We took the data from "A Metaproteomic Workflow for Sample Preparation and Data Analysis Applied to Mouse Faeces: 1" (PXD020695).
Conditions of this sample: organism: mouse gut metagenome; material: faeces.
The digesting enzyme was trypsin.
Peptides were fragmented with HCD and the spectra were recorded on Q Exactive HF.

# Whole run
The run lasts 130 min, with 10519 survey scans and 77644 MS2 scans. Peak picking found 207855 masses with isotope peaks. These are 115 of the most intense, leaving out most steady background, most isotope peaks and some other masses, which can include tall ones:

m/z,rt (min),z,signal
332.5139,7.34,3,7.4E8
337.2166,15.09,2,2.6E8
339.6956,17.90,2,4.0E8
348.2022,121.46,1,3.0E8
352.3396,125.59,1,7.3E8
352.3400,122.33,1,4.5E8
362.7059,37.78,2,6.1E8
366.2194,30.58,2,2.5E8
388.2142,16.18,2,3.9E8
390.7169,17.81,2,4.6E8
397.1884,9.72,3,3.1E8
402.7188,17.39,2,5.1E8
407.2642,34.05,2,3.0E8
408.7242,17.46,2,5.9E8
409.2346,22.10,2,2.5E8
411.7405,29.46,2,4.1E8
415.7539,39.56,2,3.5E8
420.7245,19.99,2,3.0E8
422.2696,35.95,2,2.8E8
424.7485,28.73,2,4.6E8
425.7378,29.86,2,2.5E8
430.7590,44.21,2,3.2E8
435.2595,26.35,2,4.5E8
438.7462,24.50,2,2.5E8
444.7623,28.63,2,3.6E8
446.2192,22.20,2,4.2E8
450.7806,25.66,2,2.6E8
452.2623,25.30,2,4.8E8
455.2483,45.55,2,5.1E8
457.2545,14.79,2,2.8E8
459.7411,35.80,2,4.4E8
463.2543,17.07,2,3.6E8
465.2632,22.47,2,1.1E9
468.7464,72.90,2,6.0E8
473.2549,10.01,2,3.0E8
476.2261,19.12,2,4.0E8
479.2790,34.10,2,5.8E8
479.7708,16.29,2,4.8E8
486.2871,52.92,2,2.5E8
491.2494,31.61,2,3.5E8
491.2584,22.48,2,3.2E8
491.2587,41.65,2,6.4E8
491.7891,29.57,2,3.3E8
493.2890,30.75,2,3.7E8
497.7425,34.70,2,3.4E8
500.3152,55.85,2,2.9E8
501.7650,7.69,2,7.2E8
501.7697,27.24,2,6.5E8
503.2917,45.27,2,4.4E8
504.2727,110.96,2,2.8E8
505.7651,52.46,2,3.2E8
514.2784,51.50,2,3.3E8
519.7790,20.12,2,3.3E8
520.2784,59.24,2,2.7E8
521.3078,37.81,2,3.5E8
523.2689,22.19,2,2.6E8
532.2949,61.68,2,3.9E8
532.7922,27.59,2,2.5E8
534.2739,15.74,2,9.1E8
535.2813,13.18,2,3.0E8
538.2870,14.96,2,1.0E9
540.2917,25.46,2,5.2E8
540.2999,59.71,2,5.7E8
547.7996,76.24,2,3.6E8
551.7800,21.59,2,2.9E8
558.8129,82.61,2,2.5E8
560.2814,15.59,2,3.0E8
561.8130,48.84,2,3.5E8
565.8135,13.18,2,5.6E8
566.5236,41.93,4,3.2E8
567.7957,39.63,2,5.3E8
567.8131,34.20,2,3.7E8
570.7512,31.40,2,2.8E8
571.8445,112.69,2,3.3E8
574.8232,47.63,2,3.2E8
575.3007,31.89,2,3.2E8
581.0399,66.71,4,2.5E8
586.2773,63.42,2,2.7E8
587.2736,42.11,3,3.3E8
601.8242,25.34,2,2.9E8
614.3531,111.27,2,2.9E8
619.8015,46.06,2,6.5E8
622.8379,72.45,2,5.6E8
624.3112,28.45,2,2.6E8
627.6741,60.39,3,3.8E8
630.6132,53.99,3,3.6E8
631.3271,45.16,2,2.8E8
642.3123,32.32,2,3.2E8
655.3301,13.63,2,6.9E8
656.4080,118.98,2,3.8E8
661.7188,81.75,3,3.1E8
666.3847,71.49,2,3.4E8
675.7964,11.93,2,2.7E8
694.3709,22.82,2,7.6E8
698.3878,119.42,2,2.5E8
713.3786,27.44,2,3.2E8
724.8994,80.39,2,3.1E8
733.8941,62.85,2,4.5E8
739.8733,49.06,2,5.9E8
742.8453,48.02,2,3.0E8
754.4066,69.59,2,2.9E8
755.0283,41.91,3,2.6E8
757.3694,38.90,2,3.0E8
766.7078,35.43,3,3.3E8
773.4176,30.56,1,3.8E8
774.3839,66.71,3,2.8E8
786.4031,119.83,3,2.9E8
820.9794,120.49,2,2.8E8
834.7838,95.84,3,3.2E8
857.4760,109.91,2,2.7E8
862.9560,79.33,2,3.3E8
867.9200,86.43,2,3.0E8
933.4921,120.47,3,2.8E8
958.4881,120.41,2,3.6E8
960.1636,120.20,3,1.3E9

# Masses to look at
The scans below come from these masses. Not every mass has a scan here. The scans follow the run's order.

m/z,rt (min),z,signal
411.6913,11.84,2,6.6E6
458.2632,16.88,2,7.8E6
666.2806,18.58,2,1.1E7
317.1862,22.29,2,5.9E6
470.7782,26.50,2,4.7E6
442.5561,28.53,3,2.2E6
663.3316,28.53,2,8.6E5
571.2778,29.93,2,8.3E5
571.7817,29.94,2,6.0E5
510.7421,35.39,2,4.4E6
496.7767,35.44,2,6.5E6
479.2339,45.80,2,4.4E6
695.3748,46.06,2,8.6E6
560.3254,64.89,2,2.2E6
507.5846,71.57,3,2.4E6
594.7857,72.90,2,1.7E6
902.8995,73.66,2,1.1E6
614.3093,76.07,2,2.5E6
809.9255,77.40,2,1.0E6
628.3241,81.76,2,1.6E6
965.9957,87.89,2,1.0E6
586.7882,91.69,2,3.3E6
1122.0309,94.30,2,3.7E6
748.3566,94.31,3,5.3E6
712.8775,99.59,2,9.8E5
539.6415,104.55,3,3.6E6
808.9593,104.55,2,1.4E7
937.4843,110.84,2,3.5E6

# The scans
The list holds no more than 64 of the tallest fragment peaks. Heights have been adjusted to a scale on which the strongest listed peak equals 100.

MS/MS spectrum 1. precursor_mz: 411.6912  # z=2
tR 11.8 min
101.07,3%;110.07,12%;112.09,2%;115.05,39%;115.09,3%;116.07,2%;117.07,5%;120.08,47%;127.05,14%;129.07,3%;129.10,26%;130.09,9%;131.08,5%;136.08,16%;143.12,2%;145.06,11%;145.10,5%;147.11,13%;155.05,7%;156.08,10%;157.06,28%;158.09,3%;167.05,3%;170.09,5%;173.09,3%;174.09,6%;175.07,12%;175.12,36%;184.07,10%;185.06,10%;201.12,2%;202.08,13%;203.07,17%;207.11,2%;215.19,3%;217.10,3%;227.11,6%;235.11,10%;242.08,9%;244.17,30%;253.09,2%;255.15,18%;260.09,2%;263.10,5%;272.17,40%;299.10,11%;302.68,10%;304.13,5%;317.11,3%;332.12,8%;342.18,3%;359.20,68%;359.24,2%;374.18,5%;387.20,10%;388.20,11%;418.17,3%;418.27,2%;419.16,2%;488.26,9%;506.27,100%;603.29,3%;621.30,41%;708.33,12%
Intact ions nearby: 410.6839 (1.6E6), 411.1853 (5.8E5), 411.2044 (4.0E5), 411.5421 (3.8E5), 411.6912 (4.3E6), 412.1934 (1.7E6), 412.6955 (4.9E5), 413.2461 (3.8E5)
Suggested sequence: GGSDFSPR, probable
Identified fragments: {"Imm-R-17": 112.09, "b2": 115.05, "internal GS-28": 117.07, "Imm-F": 120.08, "internal GS-18": 127.05, "internal GS": 145.06, "y1-17": 158.09, "a3": 174.09, "internal SD-28": 175.07, "y1": 175.12, "b3-18": 184.07, "internal SD-18": 185.06, "b3": 202.08, "internal SD": 203.07, "internal FS-28": 207.11, "internal FS-18": 217.10, "internal FS": 235.11, "internal GSD-18": 242.08, "y2-17": 255.15, "internal GSD": 260.09, "internal DF": 263.10, "y2": 272.17, "b4-18": 299.10, "b4": 317.11, "y3-17": 342.18, "y3": 359.20, "y7-18^2": 374.18, "y4-18": 488.26, "y4": 506.27, "y5-18": 603.29, "y5": 621.30, "y6": 708.33}

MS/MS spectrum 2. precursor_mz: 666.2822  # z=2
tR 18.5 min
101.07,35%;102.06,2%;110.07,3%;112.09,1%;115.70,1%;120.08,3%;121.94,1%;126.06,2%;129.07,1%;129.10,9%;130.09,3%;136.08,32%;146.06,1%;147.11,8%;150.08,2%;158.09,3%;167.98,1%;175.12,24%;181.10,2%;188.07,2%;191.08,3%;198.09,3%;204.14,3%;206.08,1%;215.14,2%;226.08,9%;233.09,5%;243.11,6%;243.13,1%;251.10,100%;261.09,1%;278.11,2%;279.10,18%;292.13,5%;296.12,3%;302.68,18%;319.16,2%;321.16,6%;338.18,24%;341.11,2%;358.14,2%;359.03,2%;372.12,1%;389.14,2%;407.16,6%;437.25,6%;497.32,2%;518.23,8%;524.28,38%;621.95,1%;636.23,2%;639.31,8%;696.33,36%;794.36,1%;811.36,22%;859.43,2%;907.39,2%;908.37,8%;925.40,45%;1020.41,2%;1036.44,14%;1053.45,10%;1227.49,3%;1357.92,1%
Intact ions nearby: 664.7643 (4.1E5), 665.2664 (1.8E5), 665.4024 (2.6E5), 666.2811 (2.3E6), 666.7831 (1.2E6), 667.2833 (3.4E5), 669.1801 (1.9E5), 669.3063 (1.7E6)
Suggested sequence: DYQNDGDSVYR, confident
Identified fragments: {"Imm-Q": 101.07, "Imm-R-17": 112.09, "Imm-Y": 136.08, "y1-17": 158.09, "y1": 175.12, "internal QN": 243.11, "a2": 251.10, "b2-18": 261.09, "b2": 279.10, "internal YQ": 292.13, "y2-17": 321.16, "y2": 338.18, "internal QND": 358.14, "b3-18": 389.14, "b3": 407.16, "y3": 437.25, "y9-18^2": 518.23, "y4": 524.28, "b5": 636.23, "y5": 639.31, "y6": 696.33, "y7": 811.36, "y8-18": 907.39, "y8-17": 908.37, "y8": 925.40, "y9-17": 1036.44, "y9": 1053.45}

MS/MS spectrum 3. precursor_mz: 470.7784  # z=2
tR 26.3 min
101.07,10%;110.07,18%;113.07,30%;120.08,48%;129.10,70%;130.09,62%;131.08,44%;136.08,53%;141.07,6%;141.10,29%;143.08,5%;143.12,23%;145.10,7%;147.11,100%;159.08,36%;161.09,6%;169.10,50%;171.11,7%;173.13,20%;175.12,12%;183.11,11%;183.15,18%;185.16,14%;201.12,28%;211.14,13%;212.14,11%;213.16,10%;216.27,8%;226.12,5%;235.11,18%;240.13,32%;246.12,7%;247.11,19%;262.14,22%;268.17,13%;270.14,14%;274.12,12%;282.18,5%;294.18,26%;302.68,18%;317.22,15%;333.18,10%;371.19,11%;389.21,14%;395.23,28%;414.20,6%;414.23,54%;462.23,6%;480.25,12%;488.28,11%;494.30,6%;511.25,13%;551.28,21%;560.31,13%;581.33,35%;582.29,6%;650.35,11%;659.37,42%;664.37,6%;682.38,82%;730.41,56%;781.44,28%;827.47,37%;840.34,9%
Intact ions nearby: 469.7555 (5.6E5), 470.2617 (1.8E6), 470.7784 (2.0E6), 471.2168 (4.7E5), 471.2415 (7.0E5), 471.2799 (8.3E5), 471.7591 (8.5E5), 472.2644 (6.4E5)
Suggested sequence: IPAVQDAVK, confident
Identified fragments: {"Imm-Q": 101.07, "y1-18": 129.10, "y1-17": 130.09, "y1": 147.11, "a2": 183.15, "b2": 211.14, "internal PAV": 268.17, "b3": 282.18, "y3": 317.22, "internal AVQD": 414.20, "y8^2": 414.23, "internal PAVQD": 511.25, "y5": 560.31, "internal PAVQDA": 582.29, "y6": 659.37, "y7": 730.41, "y8": 827.47}

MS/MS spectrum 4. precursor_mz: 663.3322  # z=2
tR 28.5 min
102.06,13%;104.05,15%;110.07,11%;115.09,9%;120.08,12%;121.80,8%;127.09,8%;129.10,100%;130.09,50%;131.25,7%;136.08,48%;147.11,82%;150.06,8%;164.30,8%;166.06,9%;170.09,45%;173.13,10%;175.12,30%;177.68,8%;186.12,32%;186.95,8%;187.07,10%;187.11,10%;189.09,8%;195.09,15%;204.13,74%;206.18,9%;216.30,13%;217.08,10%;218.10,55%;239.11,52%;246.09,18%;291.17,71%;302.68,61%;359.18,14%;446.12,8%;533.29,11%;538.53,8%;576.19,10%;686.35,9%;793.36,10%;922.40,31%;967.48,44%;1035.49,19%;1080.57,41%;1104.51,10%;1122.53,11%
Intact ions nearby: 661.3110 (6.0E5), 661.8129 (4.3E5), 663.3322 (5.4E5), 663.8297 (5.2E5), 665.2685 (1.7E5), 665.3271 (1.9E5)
Suggested sequence: NMLYRDELSGK, confident
Identified fragments: {"Imm-E": 102.06, "Imm-M": 104.05, "y1-18": 129.10, "y1-17": 130.09, "Imm-Y": 136.08, "y1": 147.11, "y2-18": 186.12, "y2-17": 187.11, "y2": 204.13, "a2": 218.10, "b2": 246.09, "y3": 291.17, "b3": 359.18, "y5": 533.29, "b6": 793.36, "b7": 922.40, "y8": 967.48, "b8": 1035.49, "y9": 1080.57, "b9-18": 1104.51, "b9": 1122.53}

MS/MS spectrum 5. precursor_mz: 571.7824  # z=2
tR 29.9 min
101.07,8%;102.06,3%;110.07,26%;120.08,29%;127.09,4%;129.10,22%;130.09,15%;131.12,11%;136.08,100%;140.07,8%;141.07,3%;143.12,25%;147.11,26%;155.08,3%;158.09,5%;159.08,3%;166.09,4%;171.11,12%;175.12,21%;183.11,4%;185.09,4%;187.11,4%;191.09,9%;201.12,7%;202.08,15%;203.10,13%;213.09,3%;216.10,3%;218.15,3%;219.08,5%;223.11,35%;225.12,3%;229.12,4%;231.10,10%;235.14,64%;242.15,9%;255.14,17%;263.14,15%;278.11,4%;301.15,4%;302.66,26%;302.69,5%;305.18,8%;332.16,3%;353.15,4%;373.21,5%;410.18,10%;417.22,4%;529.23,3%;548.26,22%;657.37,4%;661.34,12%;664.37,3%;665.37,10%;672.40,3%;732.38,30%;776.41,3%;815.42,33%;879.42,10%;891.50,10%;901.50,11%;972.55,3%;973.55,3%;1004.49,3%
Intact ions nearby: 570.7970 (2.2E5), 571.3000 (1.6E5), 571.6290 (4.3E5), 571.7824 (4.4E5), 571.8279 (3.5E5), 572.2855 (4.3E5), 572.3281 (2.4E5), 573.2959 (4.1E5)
Suggested sequence: YVM[Oxidation]ALMNGAR at M+1, confident
Identified fragments: {"Imm-Y": 136.08, "y1-17": 158.09, "y1": 175.12, "a2": 235.14, "b2": 263.14, "internal M[Oxidation]AL": 332.16, "b3": 410.18, "y4": 417.22, "y5": 548.26, "y6": 661.34, "y7": 732.38, "y8-64": 815.42, "y8": 879.42}

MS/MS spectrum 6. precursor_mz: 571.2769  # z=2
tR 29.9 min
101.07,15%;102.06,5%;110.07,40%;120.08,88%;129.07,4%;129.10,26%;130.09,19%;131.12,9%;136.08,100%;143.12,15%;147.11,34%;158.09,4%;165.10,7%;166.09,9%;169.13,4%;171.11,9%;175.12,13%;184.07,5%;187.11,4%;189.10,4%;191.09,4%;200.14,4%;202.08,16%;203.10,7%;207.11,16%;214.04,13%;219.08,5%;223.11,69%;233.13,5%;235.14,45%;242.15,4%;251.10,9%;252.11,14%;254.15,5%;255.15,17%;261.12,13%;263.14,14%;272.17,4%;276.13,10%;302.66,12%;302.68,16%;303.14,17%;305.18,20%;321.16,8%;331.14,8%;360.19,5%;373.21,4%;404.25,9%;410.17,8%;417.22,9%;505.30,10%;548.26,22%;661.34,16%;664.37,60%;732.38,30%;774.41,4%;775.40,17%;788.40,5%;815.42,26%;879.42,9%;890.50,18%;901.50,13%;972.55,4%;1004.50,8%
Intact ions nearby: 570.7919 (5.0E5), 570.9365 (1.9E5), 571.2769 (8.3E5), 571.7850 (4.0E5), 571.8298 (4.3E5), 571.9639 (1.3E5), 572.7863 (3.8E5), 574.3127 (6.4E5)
Suggested sequence: YVM[Oxidation]ALMNGAR, probable
Identified fragments: {"Imm-Y": 136.08, "y1-17": 158.09, "y1": 175.12, "a2": 235.14, "b2": 263.14, "b3": 410.17, "y4": 417.22, "y5": 548.26, "y6": 661.34, "y7": 732.38, "y8-64": 815.42, "y8": 879.42}

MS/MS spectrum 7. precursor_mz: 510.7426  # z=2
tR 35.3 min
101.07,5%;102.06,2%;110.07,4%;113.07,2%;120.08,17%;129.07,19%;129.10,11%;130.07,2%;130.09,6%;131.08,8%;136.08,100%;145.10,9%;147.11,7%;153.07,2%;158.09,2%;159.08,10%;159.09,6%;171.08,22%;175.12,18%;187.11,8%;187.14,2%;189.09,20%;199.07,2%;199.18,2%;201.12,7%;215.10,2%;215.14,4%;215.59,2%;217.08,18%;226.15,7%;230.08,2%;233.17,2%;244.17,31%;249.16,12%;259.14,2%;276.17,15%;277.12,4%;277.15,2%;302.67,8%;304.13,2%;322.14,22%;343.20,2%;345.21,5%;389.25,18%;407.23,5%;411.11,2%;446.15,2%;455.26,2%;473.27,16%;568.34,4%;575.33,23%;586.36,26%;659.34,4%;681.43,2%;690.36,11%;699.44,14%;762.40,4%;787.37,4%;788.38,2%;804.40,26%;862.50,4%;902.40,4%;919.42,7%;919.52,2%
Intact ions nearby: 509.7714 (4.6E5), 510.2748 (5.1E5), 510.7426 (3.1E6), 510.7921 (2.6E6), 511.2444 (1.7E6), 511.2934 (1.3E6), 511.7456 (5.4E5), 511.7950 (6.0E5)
Suggested sequence: TDNDWLTR, confident
Identified fragments: {"y1-17": 158.09, "Imm-W": 159.09, "y1": 175.12, "a2": 189.09, "b2-18": 199.07, "b2": 217.08, "y2-17": 259.14, "y2": 276.17, "y3": 389.25, "b4": 446.15, "y4": 575.33, "y5": 690.36, "y6-17": 787.37, "y6": 804.40, "y7-17": 902.40, "y7": 919.42}

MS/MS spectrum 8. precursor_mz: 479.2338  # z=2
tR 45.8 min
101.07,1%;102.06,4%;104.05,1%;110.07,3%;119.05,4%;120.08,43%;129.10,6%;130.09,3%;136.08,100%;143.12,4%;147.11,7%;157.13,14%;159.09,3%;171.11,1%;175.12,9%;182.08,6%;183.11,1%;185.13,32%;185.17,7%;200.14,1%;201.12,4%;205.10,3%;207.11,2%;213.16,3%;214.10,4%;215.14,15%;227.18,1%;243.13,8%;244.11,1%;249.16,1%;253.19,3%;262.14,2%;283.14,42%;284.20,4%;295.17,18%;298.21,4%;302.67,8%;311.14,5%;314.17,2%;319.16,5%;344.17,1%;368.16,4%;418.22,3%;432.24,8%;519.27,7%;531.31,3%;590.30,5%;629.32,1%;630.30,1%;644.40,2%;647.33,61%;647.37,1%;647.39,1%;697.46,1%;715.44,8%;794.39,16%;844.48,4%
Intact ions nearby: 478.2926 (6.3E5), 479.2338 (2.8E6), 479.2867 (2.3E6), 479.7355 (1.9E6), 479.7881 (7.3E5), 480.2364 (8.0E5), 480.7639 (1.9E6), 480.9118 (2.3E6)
Suggested sequence: YFGATGWR, confident
Identified fragments: {"Imm-F": 120.08, "Imm-Y": 136.08, "Imm-W": 159.09, "y1": 175.12, "internal FG": 205.10, "internal GW": 244.11, "a2": 283.14, "b2": 311.14, "y2-17": 344.17, "b3": 368.16, "y3": 418.22, "y4": 519.27, "y5": 590.30, "y6-18": 629.32, "y6-17": 630.30, "y6": 647.33, "y7": 794.39}

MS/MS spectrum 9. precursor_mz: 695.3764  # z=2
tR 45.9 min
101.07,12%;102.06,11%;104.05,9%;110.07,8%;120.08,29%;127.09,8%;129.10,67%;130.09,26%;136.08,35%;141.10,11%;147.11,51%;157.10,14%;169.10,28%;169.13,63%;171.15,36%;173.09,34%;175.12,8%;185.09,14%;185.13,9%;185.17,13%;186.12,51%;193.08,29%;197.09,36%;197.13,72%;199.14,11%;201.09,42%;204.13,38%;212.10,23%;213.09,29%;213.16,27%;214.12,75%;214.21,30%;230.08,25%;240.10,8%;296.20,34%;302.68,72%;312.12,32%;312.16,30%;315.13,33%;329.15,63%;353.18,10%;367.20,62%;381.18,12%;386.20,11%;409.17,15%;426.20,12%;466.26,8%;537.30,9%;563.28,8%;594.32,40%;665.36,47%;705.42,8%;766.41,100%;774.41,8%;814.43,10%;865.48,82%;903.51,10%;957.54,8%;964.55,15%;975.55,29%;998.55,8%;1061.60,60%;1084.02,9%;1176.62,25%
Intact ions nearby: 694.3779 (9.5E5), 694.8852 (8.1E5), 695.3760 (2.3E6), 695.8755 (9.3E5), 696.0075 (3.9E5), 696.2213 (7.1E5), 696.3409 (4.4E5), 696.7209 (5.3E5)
Suggested sequence: VNDPVVTAGGIYGK, confident
Identified fragments: {"y1-18": 129.10, "y1-17": 130.09, "Imm-Y": 136.08, "y1": 147.11, "internal PV-28": 169.13, "internal VV-28": 171.15, "internal TA": 173.09, "internal DP-28": 185.09, "a2": 186.12, "b2-17": 197.09, "internal PV": 197.13, "internal VV": 199.14, "y2": 204.13, "internal DP": 213.09, "b2": 214.12, "internal ND": 230.08, "internal PVV": 296.20, "b3-17": 312.12, "internal DPV": 312.16, "b3": 329.15, "y3": 367.20, "b4-17": 409.17, "b4": 426.20, "y5": 537.30, "y6": 594.32, "y7": 665.36, "y8": 766.41, "y9": 865.48, "y10": 964.55, "y11": 1061.60, "y12": 1176.62}

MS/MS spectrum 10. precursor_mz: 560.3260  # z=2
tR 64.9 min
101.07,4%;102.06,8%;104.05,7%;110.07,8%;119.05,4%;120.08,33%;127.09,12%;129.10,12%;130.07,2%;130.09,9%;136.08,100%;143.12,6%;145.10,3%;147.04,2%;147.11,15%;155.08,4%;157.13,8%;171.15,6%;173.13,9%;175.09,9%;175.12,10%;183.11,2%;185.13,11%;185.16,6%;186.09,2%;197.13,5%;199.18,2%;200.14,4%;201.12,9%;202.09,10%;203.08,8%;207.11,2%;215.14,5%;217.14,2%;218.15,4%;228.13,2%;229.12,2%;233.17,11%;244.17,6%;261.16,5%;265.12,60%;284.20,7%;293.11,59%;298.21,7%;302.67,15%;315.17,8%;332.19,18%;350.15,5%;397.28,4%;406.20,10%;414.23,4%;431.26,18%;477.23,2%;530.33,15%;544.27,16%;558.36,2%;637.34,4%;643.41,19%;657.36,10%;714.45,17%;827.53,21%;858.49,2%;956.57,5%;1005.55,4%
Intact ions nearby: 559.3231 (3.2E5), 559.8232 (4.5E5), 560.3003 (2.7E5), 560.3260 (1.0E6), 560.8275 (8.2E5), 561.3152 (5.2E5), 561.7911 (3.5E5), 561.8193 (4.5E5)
Suggested sequence: YELALVVNAK, confident
Identified fragments: {"Imm-E": 102.06, "y1-18": 129.10, "y1-17": 130.09, "Imm-Y": 136.08, "y1": 147.11, "internal LA-28": 157.13, "internal LA": 185.13, "internal NA": 186.09, "y2-18": 200.14, "y2-17": 201.12, "y2": 218.15, "a2": 265.12, "internal ALV": 284.20, "b2": 293.11, "internal LAL": 298.21, "y3-17": 315.17, "y3": 332.19, "internal LALV": 397.28, "b3": 406.20, "y4-17": 414.23, "y4": 431.26, "b4": 477.23, "y5": 530.33, "y6": 643.41, "y7": 714.45, "y8": 827.53, "y9": 956.57}

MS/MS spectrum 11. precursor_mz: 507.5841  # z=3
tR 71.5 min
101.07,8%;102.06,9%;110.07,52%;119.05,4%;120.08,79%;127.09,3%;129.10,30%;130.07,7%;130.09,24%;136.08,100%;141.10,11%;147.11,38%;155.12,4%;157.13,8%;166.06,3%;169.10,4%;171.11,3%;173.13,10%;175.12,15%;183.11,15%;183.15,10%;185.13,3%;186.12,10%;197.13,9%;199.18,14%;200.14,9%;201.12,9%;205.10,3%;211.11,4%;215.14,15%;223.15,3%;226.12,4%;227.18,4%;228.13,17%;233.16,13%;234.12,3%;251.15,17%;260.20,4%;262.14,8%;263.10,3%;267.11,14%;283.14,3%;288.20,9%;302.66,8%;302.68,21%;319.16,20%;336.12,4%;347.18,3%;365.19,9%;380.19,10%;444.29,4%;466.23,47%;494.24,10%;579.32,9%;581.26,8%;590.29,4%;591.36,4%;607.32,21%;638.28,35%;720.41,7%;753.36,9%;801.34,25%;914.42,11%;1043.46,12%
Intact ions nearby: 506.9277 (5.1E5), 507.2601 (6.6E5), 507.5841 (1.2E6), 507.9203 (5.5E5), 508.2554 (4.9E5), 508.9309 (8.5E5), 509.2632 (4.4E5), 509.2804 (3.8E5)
Suggested sequence: LNLHEIYGDFGDK, confident
Identified fragments: {"Imm-E": 102.06, "Imm-H": 110.07, "Imm-F": 120.08, "y1-18": 129.10, "y1-17": 130.09, "Imm-Y": 136.08, "y1": 147.11, "a2": 200.14, "internal FG": 205.10, "b2-17": 211.11, "internal LH-28": 223.15, "b2": 228.13, "internal LH": 251.15, "y2": 262.14, "internal DF": 263.10, "internal HE": 267.11, "y3": 319.16, "internal YGD": 336.12, "internal NLH": 365.19, "internal LHE": 380.19, "y4": 466.23, "internal NLHE": 494.24, "a5": 579.32, "y5": 581.26, "b5-17": 590.29, "b5": 607.32, "y6": 638.28, "b6": 720.41, "y7": 801.34, "y8": 914.42, "y9": 1043.46}

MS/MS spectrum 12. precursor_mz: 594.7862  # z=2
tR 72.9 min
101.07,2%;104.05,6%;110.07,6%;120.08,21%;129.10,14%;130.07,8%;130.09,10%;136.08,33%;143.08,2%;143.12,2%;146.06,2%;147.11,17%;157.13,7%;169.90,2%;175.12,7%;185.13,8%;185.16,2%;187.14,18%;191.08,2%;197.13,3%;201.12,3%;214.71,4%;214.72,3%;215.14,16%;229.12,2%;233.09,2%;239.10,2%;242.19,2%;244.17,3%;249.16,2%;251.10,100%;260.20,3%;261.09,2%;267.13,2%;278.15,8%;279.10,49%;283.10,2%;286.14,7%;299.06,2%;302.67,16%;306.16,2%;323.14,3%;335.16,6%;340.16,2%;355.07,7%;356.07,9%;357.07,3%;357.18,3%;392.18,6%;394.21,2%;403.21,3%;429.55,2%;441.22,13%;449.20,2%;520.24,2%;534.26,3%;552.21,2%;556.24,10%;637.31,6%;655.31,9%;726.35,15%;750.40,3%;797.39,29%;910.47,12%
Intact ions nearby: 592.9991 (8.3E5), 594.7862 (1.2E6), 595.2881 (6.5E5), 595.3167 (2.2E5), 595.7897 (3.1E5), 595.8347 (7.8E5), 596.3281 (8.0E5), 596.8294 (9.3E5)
Suggested sequence: DYLAAVDFM[Oxidation]K, confident
Identified fragments: {"Imm-M": 104.05, "Imm-F": 120.08, "y1-18": 129.10, "y1-17": 130.09, "Imm-Y": 136.08, "internal AA": 143.08, "y1": 147.11, "internal LA-28": 157.13, "internal LA": 185.13, "a2": 251.10, "b2-18": 261.09, "b2": 279.10, "internal AVD": 286.14, "internal AAVD": 357.18, "b3": 392.18, "y3": 441.22, "b5": 534.26, "y4": 556.24, "y5": 655.31, "y6": 726.35, "y7": 797.39, "y8": 910.47}

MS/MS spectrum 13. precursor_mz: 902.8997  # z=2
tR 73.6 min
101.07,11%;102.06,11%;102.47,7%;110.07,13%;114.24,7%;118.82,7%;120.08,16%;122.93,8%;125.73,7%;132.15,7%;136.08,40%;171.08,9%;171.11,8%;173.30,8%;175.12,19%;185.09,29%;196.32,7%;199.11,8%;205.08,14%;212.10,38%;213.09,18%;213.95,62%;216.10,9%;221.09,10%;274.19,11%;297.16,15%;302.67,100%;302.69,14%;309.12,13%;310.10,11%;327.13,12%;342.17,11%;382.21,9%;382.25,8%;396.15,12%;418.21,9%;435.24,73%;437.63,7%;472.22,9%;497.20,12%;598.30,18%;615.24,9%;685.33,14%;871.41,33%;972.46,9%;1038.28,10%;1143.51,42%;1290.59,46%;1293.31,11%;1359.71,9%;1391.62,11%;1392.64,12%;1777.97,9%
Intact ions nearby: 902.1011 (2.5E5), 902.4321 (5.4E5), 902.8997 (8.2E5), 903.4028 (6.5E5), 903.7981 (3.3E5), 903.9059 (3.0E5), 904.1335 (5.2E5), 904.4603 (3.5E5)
Suggested sequence: DPNSTFGNTWSYPYR, confident
Identified fragments: {"Imm-F": 120.08, "Imm-Y": 136.08, "y1": 175.12, "a2": 185.09, "internal PN": 212.10, "b2": 213.09, "internal NT": 216.10, "b3-18": 309.12, "b3-17": 310.10, "b3": 327.13, "b4-18": 396.15, "y3-17": 418.21, "y3": 435.24, "b5-18": 497.20, "y4": 598.30, "y5": 685.33, "y6": 871.41, "y7": 972.46, "y9": 1143.51, "y10": 1290.59, "y11": 1391.62}

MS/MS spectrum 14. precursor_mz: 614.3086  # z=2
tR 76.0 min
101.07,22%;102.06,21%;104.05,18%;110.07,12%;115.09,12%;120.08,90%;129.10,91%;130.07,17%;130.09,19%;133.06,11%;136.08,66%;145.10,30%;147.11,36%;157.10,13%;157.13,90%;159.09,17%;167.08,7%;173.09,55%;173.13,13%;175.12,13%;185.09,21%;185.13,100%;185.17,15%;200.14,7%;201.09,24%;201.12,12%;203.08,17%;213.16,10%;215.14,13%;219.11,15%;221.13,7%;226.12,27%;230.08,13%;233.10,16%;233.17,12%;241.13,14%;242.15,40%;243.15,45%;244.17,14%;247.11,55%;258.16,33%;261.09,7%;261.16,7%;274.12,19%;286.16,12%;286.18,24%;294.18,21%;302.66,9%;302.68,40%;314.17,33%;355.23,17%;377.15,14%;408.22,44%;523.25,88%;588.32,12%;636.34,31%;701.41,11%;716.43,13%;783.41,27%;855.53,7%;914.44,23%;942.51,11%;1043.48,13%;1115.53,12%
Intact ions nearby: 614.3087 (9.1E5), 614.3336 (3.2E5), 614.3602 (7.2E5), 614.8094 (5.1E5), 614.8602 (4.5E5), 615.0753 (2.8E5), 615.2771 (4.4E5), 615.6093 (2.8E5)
Suggested sequence: LAEMFIN[Deamidated]NFK, probable
Identified fragments: {"Imm-E": 102.06, "Imm-M": 104.05, "Imm-F": 120.08, "y1-18": 129.10, "y1-17": 130.09, "y1": 147.11, "a2": 157.13, "b2": 185.13, "a3": 286.18, "y2": 294.18, "b3": 314.17, "internal N[Deamidated]NF": 377.15, "y3": 408.22, "y4": 523.25, "y5": 636.34, "y6": 783.41, "y7": 914.44, "y8": 1043.48}

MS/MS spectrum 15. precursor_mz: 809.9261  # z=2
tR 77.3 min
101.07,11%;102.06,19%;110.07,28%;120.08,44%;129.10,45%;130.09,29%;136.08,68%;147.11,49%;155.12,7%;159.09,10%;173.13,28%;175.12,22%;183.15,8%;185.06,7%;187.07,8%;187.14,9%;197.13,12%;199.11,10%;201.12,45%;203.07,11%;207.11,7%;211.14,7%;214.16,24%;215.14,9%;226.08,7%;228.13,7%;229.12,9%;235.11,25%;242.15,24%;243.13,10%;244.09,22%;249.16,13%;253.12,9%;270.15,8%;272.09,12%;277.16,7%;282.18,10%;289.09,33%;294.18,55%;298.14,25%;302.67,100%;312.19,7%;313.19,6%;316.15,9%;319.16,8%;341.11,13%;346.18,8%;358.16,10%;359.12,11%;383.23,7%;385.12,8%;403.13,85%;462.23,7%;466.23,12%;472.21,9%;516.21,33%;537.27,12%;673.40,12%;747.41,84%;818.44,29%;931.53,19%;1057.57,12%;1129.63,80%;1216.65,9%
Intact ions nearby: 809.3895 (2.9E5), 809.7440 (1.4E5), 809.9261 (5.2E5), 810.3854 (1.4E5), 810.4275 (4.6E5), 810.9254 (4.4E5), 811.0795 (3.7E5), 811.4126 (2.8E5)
Suggested sequence: LSDSSPTLAPLAFGDK, confident
Identified fragments: {"Imm-F": 120.08, "y1-18": 129.10, "y1-17": 130.09, "y1": 147.11, "a2": 173.13, "b2": 201.12, "internal LAP": 282.18, "internal PTL-18": 294.18, "b3-18": 298.14, "internal PTL": 312.19, "b3": 316.15, "y3": 319.16, "internal PTLA": 383.23, "y4": 466.23, "b5-18": 472.21, "y5": 537.27, "y7": 747.41, "y8": 818.44, "y9": 931.53, "y11": 1129.63, "y12": 1216.65}

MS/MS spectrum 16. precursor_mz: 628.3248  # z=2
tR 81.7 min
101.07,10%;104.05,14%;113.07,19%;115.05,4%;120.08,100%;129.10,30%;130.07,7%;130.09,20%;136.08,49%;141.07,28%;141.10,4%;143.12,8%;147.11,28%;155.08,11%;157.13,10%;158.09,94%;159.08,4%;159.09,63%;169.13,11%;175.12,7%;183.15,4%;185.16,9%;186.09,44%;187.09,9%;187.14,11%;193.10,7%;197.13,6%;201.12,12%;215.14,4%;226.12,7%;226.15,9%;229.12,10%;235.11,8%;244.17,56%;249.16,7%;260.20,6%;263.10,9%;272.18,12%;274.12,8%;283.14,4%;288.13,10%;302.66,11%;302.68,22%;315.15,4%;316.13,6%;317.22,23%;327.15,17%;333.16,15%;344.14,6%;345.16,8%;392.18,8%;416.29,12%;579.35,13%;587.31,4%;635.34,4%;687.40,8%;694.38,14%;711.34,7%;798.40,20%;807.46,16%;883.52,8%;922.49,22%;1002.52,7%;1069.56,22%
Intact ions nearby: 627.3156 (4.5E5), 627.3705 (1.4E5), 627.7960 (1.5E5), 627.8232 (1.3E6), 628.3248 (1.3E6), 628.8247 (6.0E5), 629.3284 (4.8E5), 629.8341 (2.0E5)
Suggested sequence: NAFDLDYVGIK at M+1, confident
Identified fragments: {"Imm-F": 120.08, "y1-18": 129.10, "y1-17": 130.09, "Imm-Y": 136.08, "y1": 147.11, "a2": 158.09, "b2": 186.09, "internal DL-28": 201.12, "internal DL": 229.12, "internal FD-28": 235.11, "y2": 260.20, "internal FD": 263.10, "b3-18": 315.15, "b3-17": 316.13, "y3": 317.22, "b3": 333.16, "internal DLD": 344.14, "internal LDY": 392.18, "y4": 416.29, "y5": 579.35, "y6": 694.38, "y7": 807.46, "y8": 922.49, "y9": 1069.56}

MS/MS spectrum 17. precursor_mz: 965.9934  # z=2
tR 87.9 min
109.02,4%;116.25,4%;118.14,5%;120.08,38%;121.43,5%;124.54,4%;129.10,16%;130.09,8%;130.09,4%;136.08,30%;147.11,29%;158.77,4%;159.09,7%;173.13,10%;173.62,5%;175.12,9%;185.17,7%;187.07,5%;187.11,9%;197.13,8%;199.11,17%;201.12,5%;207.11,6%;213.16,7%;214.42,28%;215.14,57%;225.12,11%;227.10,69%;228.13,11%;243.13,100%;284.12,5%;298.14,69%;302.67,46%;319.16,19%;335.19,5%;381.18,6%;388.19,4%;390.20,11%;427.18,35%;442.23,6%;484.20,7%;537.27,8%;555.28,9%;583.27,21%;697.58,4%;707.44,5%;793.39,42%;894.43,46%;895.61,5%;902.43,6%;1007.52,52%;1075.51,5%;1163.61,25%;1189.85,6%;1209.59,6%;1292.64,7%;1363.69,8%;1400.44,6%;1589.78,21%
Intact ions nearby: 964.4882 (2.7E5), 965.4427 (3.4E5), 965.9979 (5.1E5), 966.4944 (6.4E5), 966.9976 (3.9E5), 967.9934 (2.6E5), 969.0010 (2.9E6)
Suggested sequence: ELVPEAEGVLTGAQFAGDK, confident
Identified fragments: {"Imm-F": 120.08, "y1-18": 129.10, "y1-17": 130.09, "y1": 147.11, "internal LV-28": 185.17, "internal EG": 187.07, "internal VP": 197.13, "internal PE-28": 199.11, "internal LV": 213.16, "a2": 215.14, "b2-18": 225.12, "internal PE": 227.10, "b2": 243.13, "internal PEA": 298.14, "y3": 319.16, "y4": 390.20, "internal PEAE": 427.18, "internal PEAEG": 484.20, "y5": 537.27, "internal PEAEGV": 583.27, "y8": 793.39, "y9": 894.43, "y10": 1007.52, "y12": 1163.61, "y13": 1292.64, "y14": 1363.69, "y16": 1589.78}

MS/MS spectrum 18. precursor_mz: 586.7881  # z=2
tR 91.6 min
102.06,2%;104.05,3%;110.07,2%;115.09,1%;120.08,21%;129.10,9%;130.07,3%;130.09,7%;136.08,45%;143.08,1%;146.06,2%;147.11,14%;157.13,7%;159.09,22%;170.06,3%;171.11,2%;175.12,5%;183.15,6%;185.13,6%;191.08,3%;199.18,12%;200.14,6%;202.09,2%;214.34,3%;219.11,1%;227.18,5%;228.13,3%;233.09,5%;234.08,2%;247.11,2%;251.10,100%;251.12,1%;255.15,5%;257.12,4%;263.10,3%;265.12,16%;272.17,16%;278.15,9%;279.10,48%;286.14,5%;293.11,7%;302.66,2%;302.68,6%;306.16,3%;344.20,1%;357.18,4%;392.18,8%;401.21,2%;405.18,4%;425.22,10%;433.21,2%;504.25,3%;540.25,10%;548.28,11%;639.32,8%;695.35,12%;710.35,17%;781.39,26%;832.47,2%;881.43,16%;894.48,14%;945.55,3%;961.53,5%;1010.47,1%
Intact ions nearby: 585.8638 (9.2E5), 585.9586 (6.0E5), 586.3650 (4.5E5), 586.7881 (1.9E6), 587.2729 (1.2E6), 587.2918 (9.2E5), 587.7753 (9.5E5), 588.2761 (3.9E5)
Compared with scan 12, the neutral mass is about 16.00 Da lighter. The peaks in common include scan 12's b2, b3 and y1. Shifted by that mass: that scan's y3 to 425.22, y4 to 540.25, y5 to 639.32, y6 to 710.35, y7 to 781.39.
Suggested sequence: DYLAAVDFMK, confident
Identified fragments: {"Imm-M": 104.05, "internal AA-28": 115.09, "Imm-F": 120.08, "y1-18": 129.10, "y1-17": 130.09, "Imm-Y": 136.08, "internal AA": 143.08, "y1": 147.11, "internal LA-28": 157.13, "internal AV": 171.11, "internal LA": 185.13, "a2": 251.10, "internal DF": 263.10, "y2": 278.15, "b2": 279.10, "internal AVD": 286.14, "internal AAVD": 357.18, "b3": 392.18, "y3": 425.22, "internal AVDF": 433.21, "y4": 540.25, "y5": 639.32, "y6": 710.35, "y7": 781.39, "y8": 894.48}

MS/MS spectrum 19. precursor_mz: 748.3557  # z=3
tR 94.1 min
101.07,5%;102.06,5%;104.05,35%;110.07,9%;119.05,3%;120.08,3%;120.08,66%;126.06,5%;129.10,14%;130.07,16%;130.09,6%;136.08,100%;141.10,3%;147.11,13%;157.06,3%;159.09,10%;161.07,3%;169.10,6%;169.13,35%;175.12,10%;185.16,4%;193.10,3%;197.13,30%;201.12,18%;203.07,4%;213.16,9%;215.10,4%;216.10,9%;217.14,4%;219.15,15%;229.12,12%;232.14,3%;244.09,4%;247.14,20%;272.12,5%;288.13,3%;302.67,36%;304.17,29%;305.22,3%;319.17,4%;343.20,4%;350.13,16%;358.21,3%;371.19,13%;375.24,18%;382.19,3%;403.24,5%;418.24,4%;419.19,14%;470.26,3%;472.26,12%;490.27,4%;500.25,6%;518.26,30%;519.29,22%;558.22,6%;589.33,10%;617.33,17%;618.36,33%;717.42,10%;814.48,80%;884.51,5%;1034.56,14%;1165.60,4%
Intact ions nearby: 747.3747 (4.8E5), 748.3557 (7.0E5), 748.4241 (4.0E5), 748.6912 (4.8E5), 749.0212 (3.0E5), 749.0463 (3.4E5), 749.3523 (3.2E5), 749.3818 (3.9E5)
Suggested sequence: EVMDTWTSQMGYPVVTVSGR, confident
Identified fragments: {"Imm-Q": 101.07, "a1": 102.06, "Imm-M": 104.05, "Imm-Y": 136.08, "Imm-W": 159.09, "internal PV-28": 169.13, "y1": 175.12, "internal PV": 197.13, "a2": 201.12, "internal SQ": 216.10, "b2": 229.12, "y2": 232.14, "internal TW": 288.13, "y3": 319.17, "y4": 418.24, "y5": 519.29, "b5-18": 558.22, "y6": 618.36, "y7": 717.42, "y8": 814.48, "y10": 1034.56, "y11": 1165.60}

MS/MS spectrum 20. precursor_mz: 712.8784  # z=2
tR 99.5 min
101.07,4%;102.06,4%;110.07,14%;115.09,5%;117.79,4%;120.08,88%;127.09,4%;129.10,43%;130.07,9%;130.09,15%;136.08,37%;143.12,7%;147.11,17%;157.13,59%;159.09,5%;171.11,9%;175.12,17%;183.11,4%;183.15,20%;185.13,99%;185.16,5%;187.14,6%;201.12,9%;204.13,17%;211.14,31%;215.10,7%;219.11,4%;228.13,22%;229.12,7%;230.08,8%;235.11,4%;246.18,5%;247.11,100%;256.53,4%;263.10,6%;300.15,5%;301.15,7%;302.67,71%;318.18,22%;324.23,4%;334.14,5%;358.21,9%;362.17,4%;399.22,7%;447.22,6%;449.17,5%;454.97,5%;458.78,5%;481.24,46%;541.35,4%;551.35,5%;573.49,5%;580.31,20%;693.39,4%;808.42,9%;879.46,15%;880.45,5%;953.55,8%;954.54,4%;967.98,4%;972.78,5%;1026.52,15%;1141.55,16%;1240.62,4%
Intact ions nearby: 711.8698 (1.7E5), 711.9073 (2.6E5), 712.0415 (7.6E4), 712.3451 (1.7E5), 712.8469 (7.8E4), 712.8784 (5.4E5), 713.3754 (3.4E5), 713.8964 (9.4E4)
Suggested sequence: LAVDFADLVYNGK, confident
Identified fragments: {"Imm-F": 120.08, "y1-18": 129.10, "y1-17": 130.09, "Imm-Y": 136.08, "internal AV-28": 143.12, "y1": 147.11, "a2": 157.13, "internal AV": 171.11, "b2": 185.13, "internal DL-28": 201.12, "y2": 204.13, "internal VD": 215.10, "internal FA": 219.11, "internal DL": 229.12, "internal DF-28": 235.11, "internal DF": 263.10, "internal ADL": 300.15, "y3-17": 301.15, "y3": 318.18, "internal DFA": 334.14, "internal VDF": 362.17, "b4": 399.22, "internal FADL": 447.22, "internal DFAD": 449.17, "y4": 481.24, "y5": 580.31, "y6": 693.39, "y7": 808.42, "y8": 879.46, "y9": 1026.52, "y10": 1141.55, "y11": 1240.62}

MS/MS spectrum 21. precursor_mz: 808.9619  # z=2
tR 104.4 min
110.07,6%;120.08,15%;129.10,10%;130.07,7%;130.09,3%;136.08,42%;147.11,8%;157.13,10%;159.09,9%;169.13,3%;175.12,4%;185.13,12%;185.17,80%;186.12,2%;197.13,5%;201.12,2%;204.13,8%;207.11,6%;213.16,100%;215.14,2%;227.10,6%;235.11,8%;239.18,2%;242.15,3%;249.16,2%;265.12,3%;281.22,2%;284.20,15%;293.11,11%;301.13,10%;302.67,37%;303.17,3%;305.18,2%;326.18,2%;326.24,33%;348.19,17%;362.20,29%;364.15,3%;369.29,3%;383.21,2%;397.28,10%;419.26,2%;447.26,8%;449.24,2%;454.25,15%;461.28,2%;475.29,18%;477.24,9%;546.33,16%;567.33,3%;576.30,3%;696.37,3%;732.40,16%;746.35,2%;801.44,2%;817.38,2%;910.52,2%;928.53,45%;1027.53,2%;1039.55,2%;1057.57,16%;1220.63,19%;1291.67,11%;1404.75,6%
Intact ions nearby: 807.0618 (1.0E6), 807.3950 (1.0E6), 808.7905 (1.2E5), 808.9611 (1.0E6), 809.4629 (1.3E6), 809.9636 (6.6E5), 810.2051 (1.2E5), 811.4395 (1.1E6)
Suggested sequence: IVIAYEPVWAIGTGK, likely / IVLAYEPVWAIGTGK, unlikely
Identified fragments for the leading candidate: {"y1-18": 129.10, "y1-17": 130.09, "Imm-Y": 136.08, "y1": 147.11, "internal IA-28": 157.13, "Imm-W": 159.09, "internal PV-28": 169.13, "internal IA": 185.13, "a2": 185.17, "y2-18": 186.12, "internal PV": 197.13, "y2": 204.13, "internal AY-28": 207.11, "b2": 213.16, "internal EP": 227.10, "internal AY": 235.11, "internal AIG": 242.15, "internal YE-28": 265.12, "internal VIA": 284.20, "internal YE": 293.11, "y3": 305.18, "b3": 326.24, "internal IAY": 348.19, "y4": 362.20, "internal AYE": 364.15, "a4": 369.29, "internal PVW": 383.21, "b4": 397.28, "internal VIAY": 447.26, "internal PVWA": 454.25, "y5": 475.29, "internal IAYE": 477.24, "y6": 546.33, "internal PVWAI": 567.33, "y7": 732.40, "y9-18": 910.52, "y9": 928.53, "y10-18": 1039.55, "y10": 1057.57, "y11": 1220.63, "y12": 1291.67, "y13": 1404.75}

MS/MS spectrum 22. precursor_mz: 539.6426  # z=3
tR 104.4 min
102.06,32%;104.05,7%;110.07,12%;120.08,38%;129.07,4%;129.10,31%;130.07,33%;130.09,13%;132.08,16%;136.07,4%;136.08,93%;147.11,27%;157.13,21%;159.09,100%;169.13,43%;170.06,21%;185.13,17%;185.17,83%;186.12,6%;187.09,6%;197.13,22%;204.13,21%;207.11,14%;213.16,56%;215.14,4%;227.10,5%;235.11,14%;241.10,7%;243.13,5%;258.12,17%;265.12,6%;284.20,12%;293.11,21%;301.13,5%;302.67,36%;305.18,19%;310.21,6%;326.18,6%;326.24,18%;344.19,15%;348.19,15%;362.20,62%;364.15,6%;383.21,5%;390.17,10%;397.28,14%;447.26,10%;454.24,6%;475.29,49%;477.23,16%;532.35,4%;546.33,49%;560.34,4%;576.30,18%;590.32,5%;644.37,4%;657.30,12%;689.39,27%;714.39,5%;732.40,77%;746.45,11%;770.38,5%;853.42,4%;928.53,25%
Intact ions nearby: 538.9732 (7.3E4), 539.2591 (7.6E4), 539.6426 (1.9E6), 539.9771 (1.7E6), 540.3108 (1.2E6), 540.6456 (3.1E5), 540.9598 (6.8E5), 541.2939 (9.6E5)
Suggested sequence: IVIAYEPVWAIGTGK, likely / IVLAYEPVWAIGTGK, unlikely
Identified fragments for the leading candidate: {"Imm-E": 102.06, "y1-18": 129.10, "y1-17": 130.09, "Imm-Y": 136.08, "y1": 147.11, "internal IA-28": 157.13, "Imm-W": 159.09, "internal PV-28": 169.13, "internal IA": 185.13, "a2": 185.17, "y2-18": 186.12, "internal PV": 197.13, "y2": 204.13, "internal AY-28": 207.11, "b2": 213.16, "internal EP": 227.10, "internal AY": 235.11, "internal WA": 258.12, "internal YE-28": 265.12, "internal VIA": 284.20, "internal YE": 293.11, "y3": 305.18, "b3": 326.24, "y4-18": 344.19, "internal IAY": 348.19, "y4": 362.20, "internal AYE": 364.15, "internal PVW": 383.21, "internal YEP": 390.17, "b4": 397.28, "internal VIAY": 447.26, "internal PVWA": 454.24, "y5": 475.29, "internal IAYE": 477.23, "a5": 532.35, "y6": 546.33, "b5": 560.34, "b6": 689.39, "y7-18": 714.39, "y7": 732.40, "y9": 928.53}

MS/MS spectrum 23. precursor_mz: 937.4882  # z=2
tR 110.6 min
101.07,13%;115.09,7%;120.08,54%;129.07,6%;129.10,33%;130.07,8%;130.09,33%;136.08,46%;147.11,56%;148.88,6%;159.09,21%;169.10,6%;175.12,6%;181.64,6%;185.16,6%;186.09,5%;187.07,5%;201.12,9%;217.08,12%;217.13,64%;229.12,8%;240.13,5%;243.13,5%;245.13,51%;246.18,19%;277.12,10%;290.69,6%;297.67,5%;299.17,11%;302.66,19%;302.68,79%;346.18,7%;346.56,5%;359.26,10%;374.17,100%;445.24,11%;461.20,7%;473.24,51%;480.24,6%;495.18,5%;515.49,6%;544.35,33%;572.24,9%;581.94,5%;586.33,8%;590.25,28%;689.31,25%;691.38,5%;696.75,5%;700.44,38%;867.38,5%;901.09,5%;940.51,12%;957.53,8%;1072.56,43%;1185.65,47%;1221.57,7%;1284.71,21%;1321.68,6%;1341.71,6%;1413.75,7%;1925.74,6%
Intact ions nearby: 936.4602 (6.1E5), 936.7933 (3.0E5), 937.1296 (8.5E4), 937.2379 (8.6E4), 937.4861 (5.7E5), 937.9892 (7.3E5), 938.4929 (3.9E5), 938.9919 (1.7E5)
Suggested sequence: TDPFEVLDQEGVGQLVK, confident
Identified fragments: {"Imm-Q": 101.07, "Imm-F": 120.08, "y1-18": 129.10, "y1-17": 130.09, "y1": 147.11, "b2": 217.08, "y2": 246.18, "internal GQL": 299.17, "y3": 359.26, "internal PFE": 374.17, "b4": 461.20, "internal PFEV": 473.24, "y5": 544.35, "b5-18": 572.24, "internal PFEVL": 586.33, "b5": 590.25, "b6": 689.31, "y7": 700.44, "y9-17": 940.51, "y9": 957.53, "y10": 1072.56, "y11": 1185.65, "y12": 1284.71, "y13": 1413.75}

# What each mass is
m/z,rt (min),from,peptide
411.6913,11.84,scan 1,GGSDFSPR
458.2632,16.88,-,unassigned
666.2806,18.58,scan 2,DYQNDGDSVYR
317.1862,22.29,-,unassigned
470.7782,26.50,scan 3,IPAVQDAVK
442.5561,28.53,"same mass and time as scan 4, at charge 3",NMLYRDELSGK
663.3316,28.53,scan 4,NMLYRDELSGK
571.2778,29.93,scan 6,YVM[Oxidation]ALMNGAR
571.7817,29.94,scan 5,YVM[Oxidation]ALMNGAR at M+1
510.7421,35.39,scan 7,TDNDWLTR
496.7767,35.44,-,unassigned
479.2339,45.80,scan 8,YFGATGWR
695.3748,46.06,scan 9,VNDPVVTAGGIYGK
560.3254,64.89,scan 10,YELALVVNAK
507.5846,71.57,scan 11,LNLHEIYGDFGDK
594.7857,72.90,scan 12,DYLAAVDFM[Oxidation]K
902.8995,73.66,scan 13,DPNSTFGNTWSYPYR
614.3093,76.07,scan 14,LAEMFIN[Deamidated]NFK
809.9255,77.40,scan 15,LSDSSPTLAPLAFGDK
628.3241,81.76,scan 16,NAFDLDYVGIK at M+1
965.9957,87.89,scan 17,ELVPEAEGVLTGAQFAGDK
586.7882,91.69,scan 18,DYLAAVDFMK
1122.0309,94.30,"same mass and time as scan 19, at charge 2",EVMDTWTSQMGYPVVTVSGR
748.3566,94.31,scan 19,EVMDTWTSQMGYPVVTVSGR
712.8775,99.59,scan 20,LAVDFADLVYNGK
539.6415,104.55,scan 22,IVIAYEPVWAIGTGK (I or L uncertain)
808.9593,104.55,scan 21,IVIAYEPVWAIGTGK (I or L uncertain)
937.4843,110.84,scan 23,TDPFEVLDQEGVGQLVK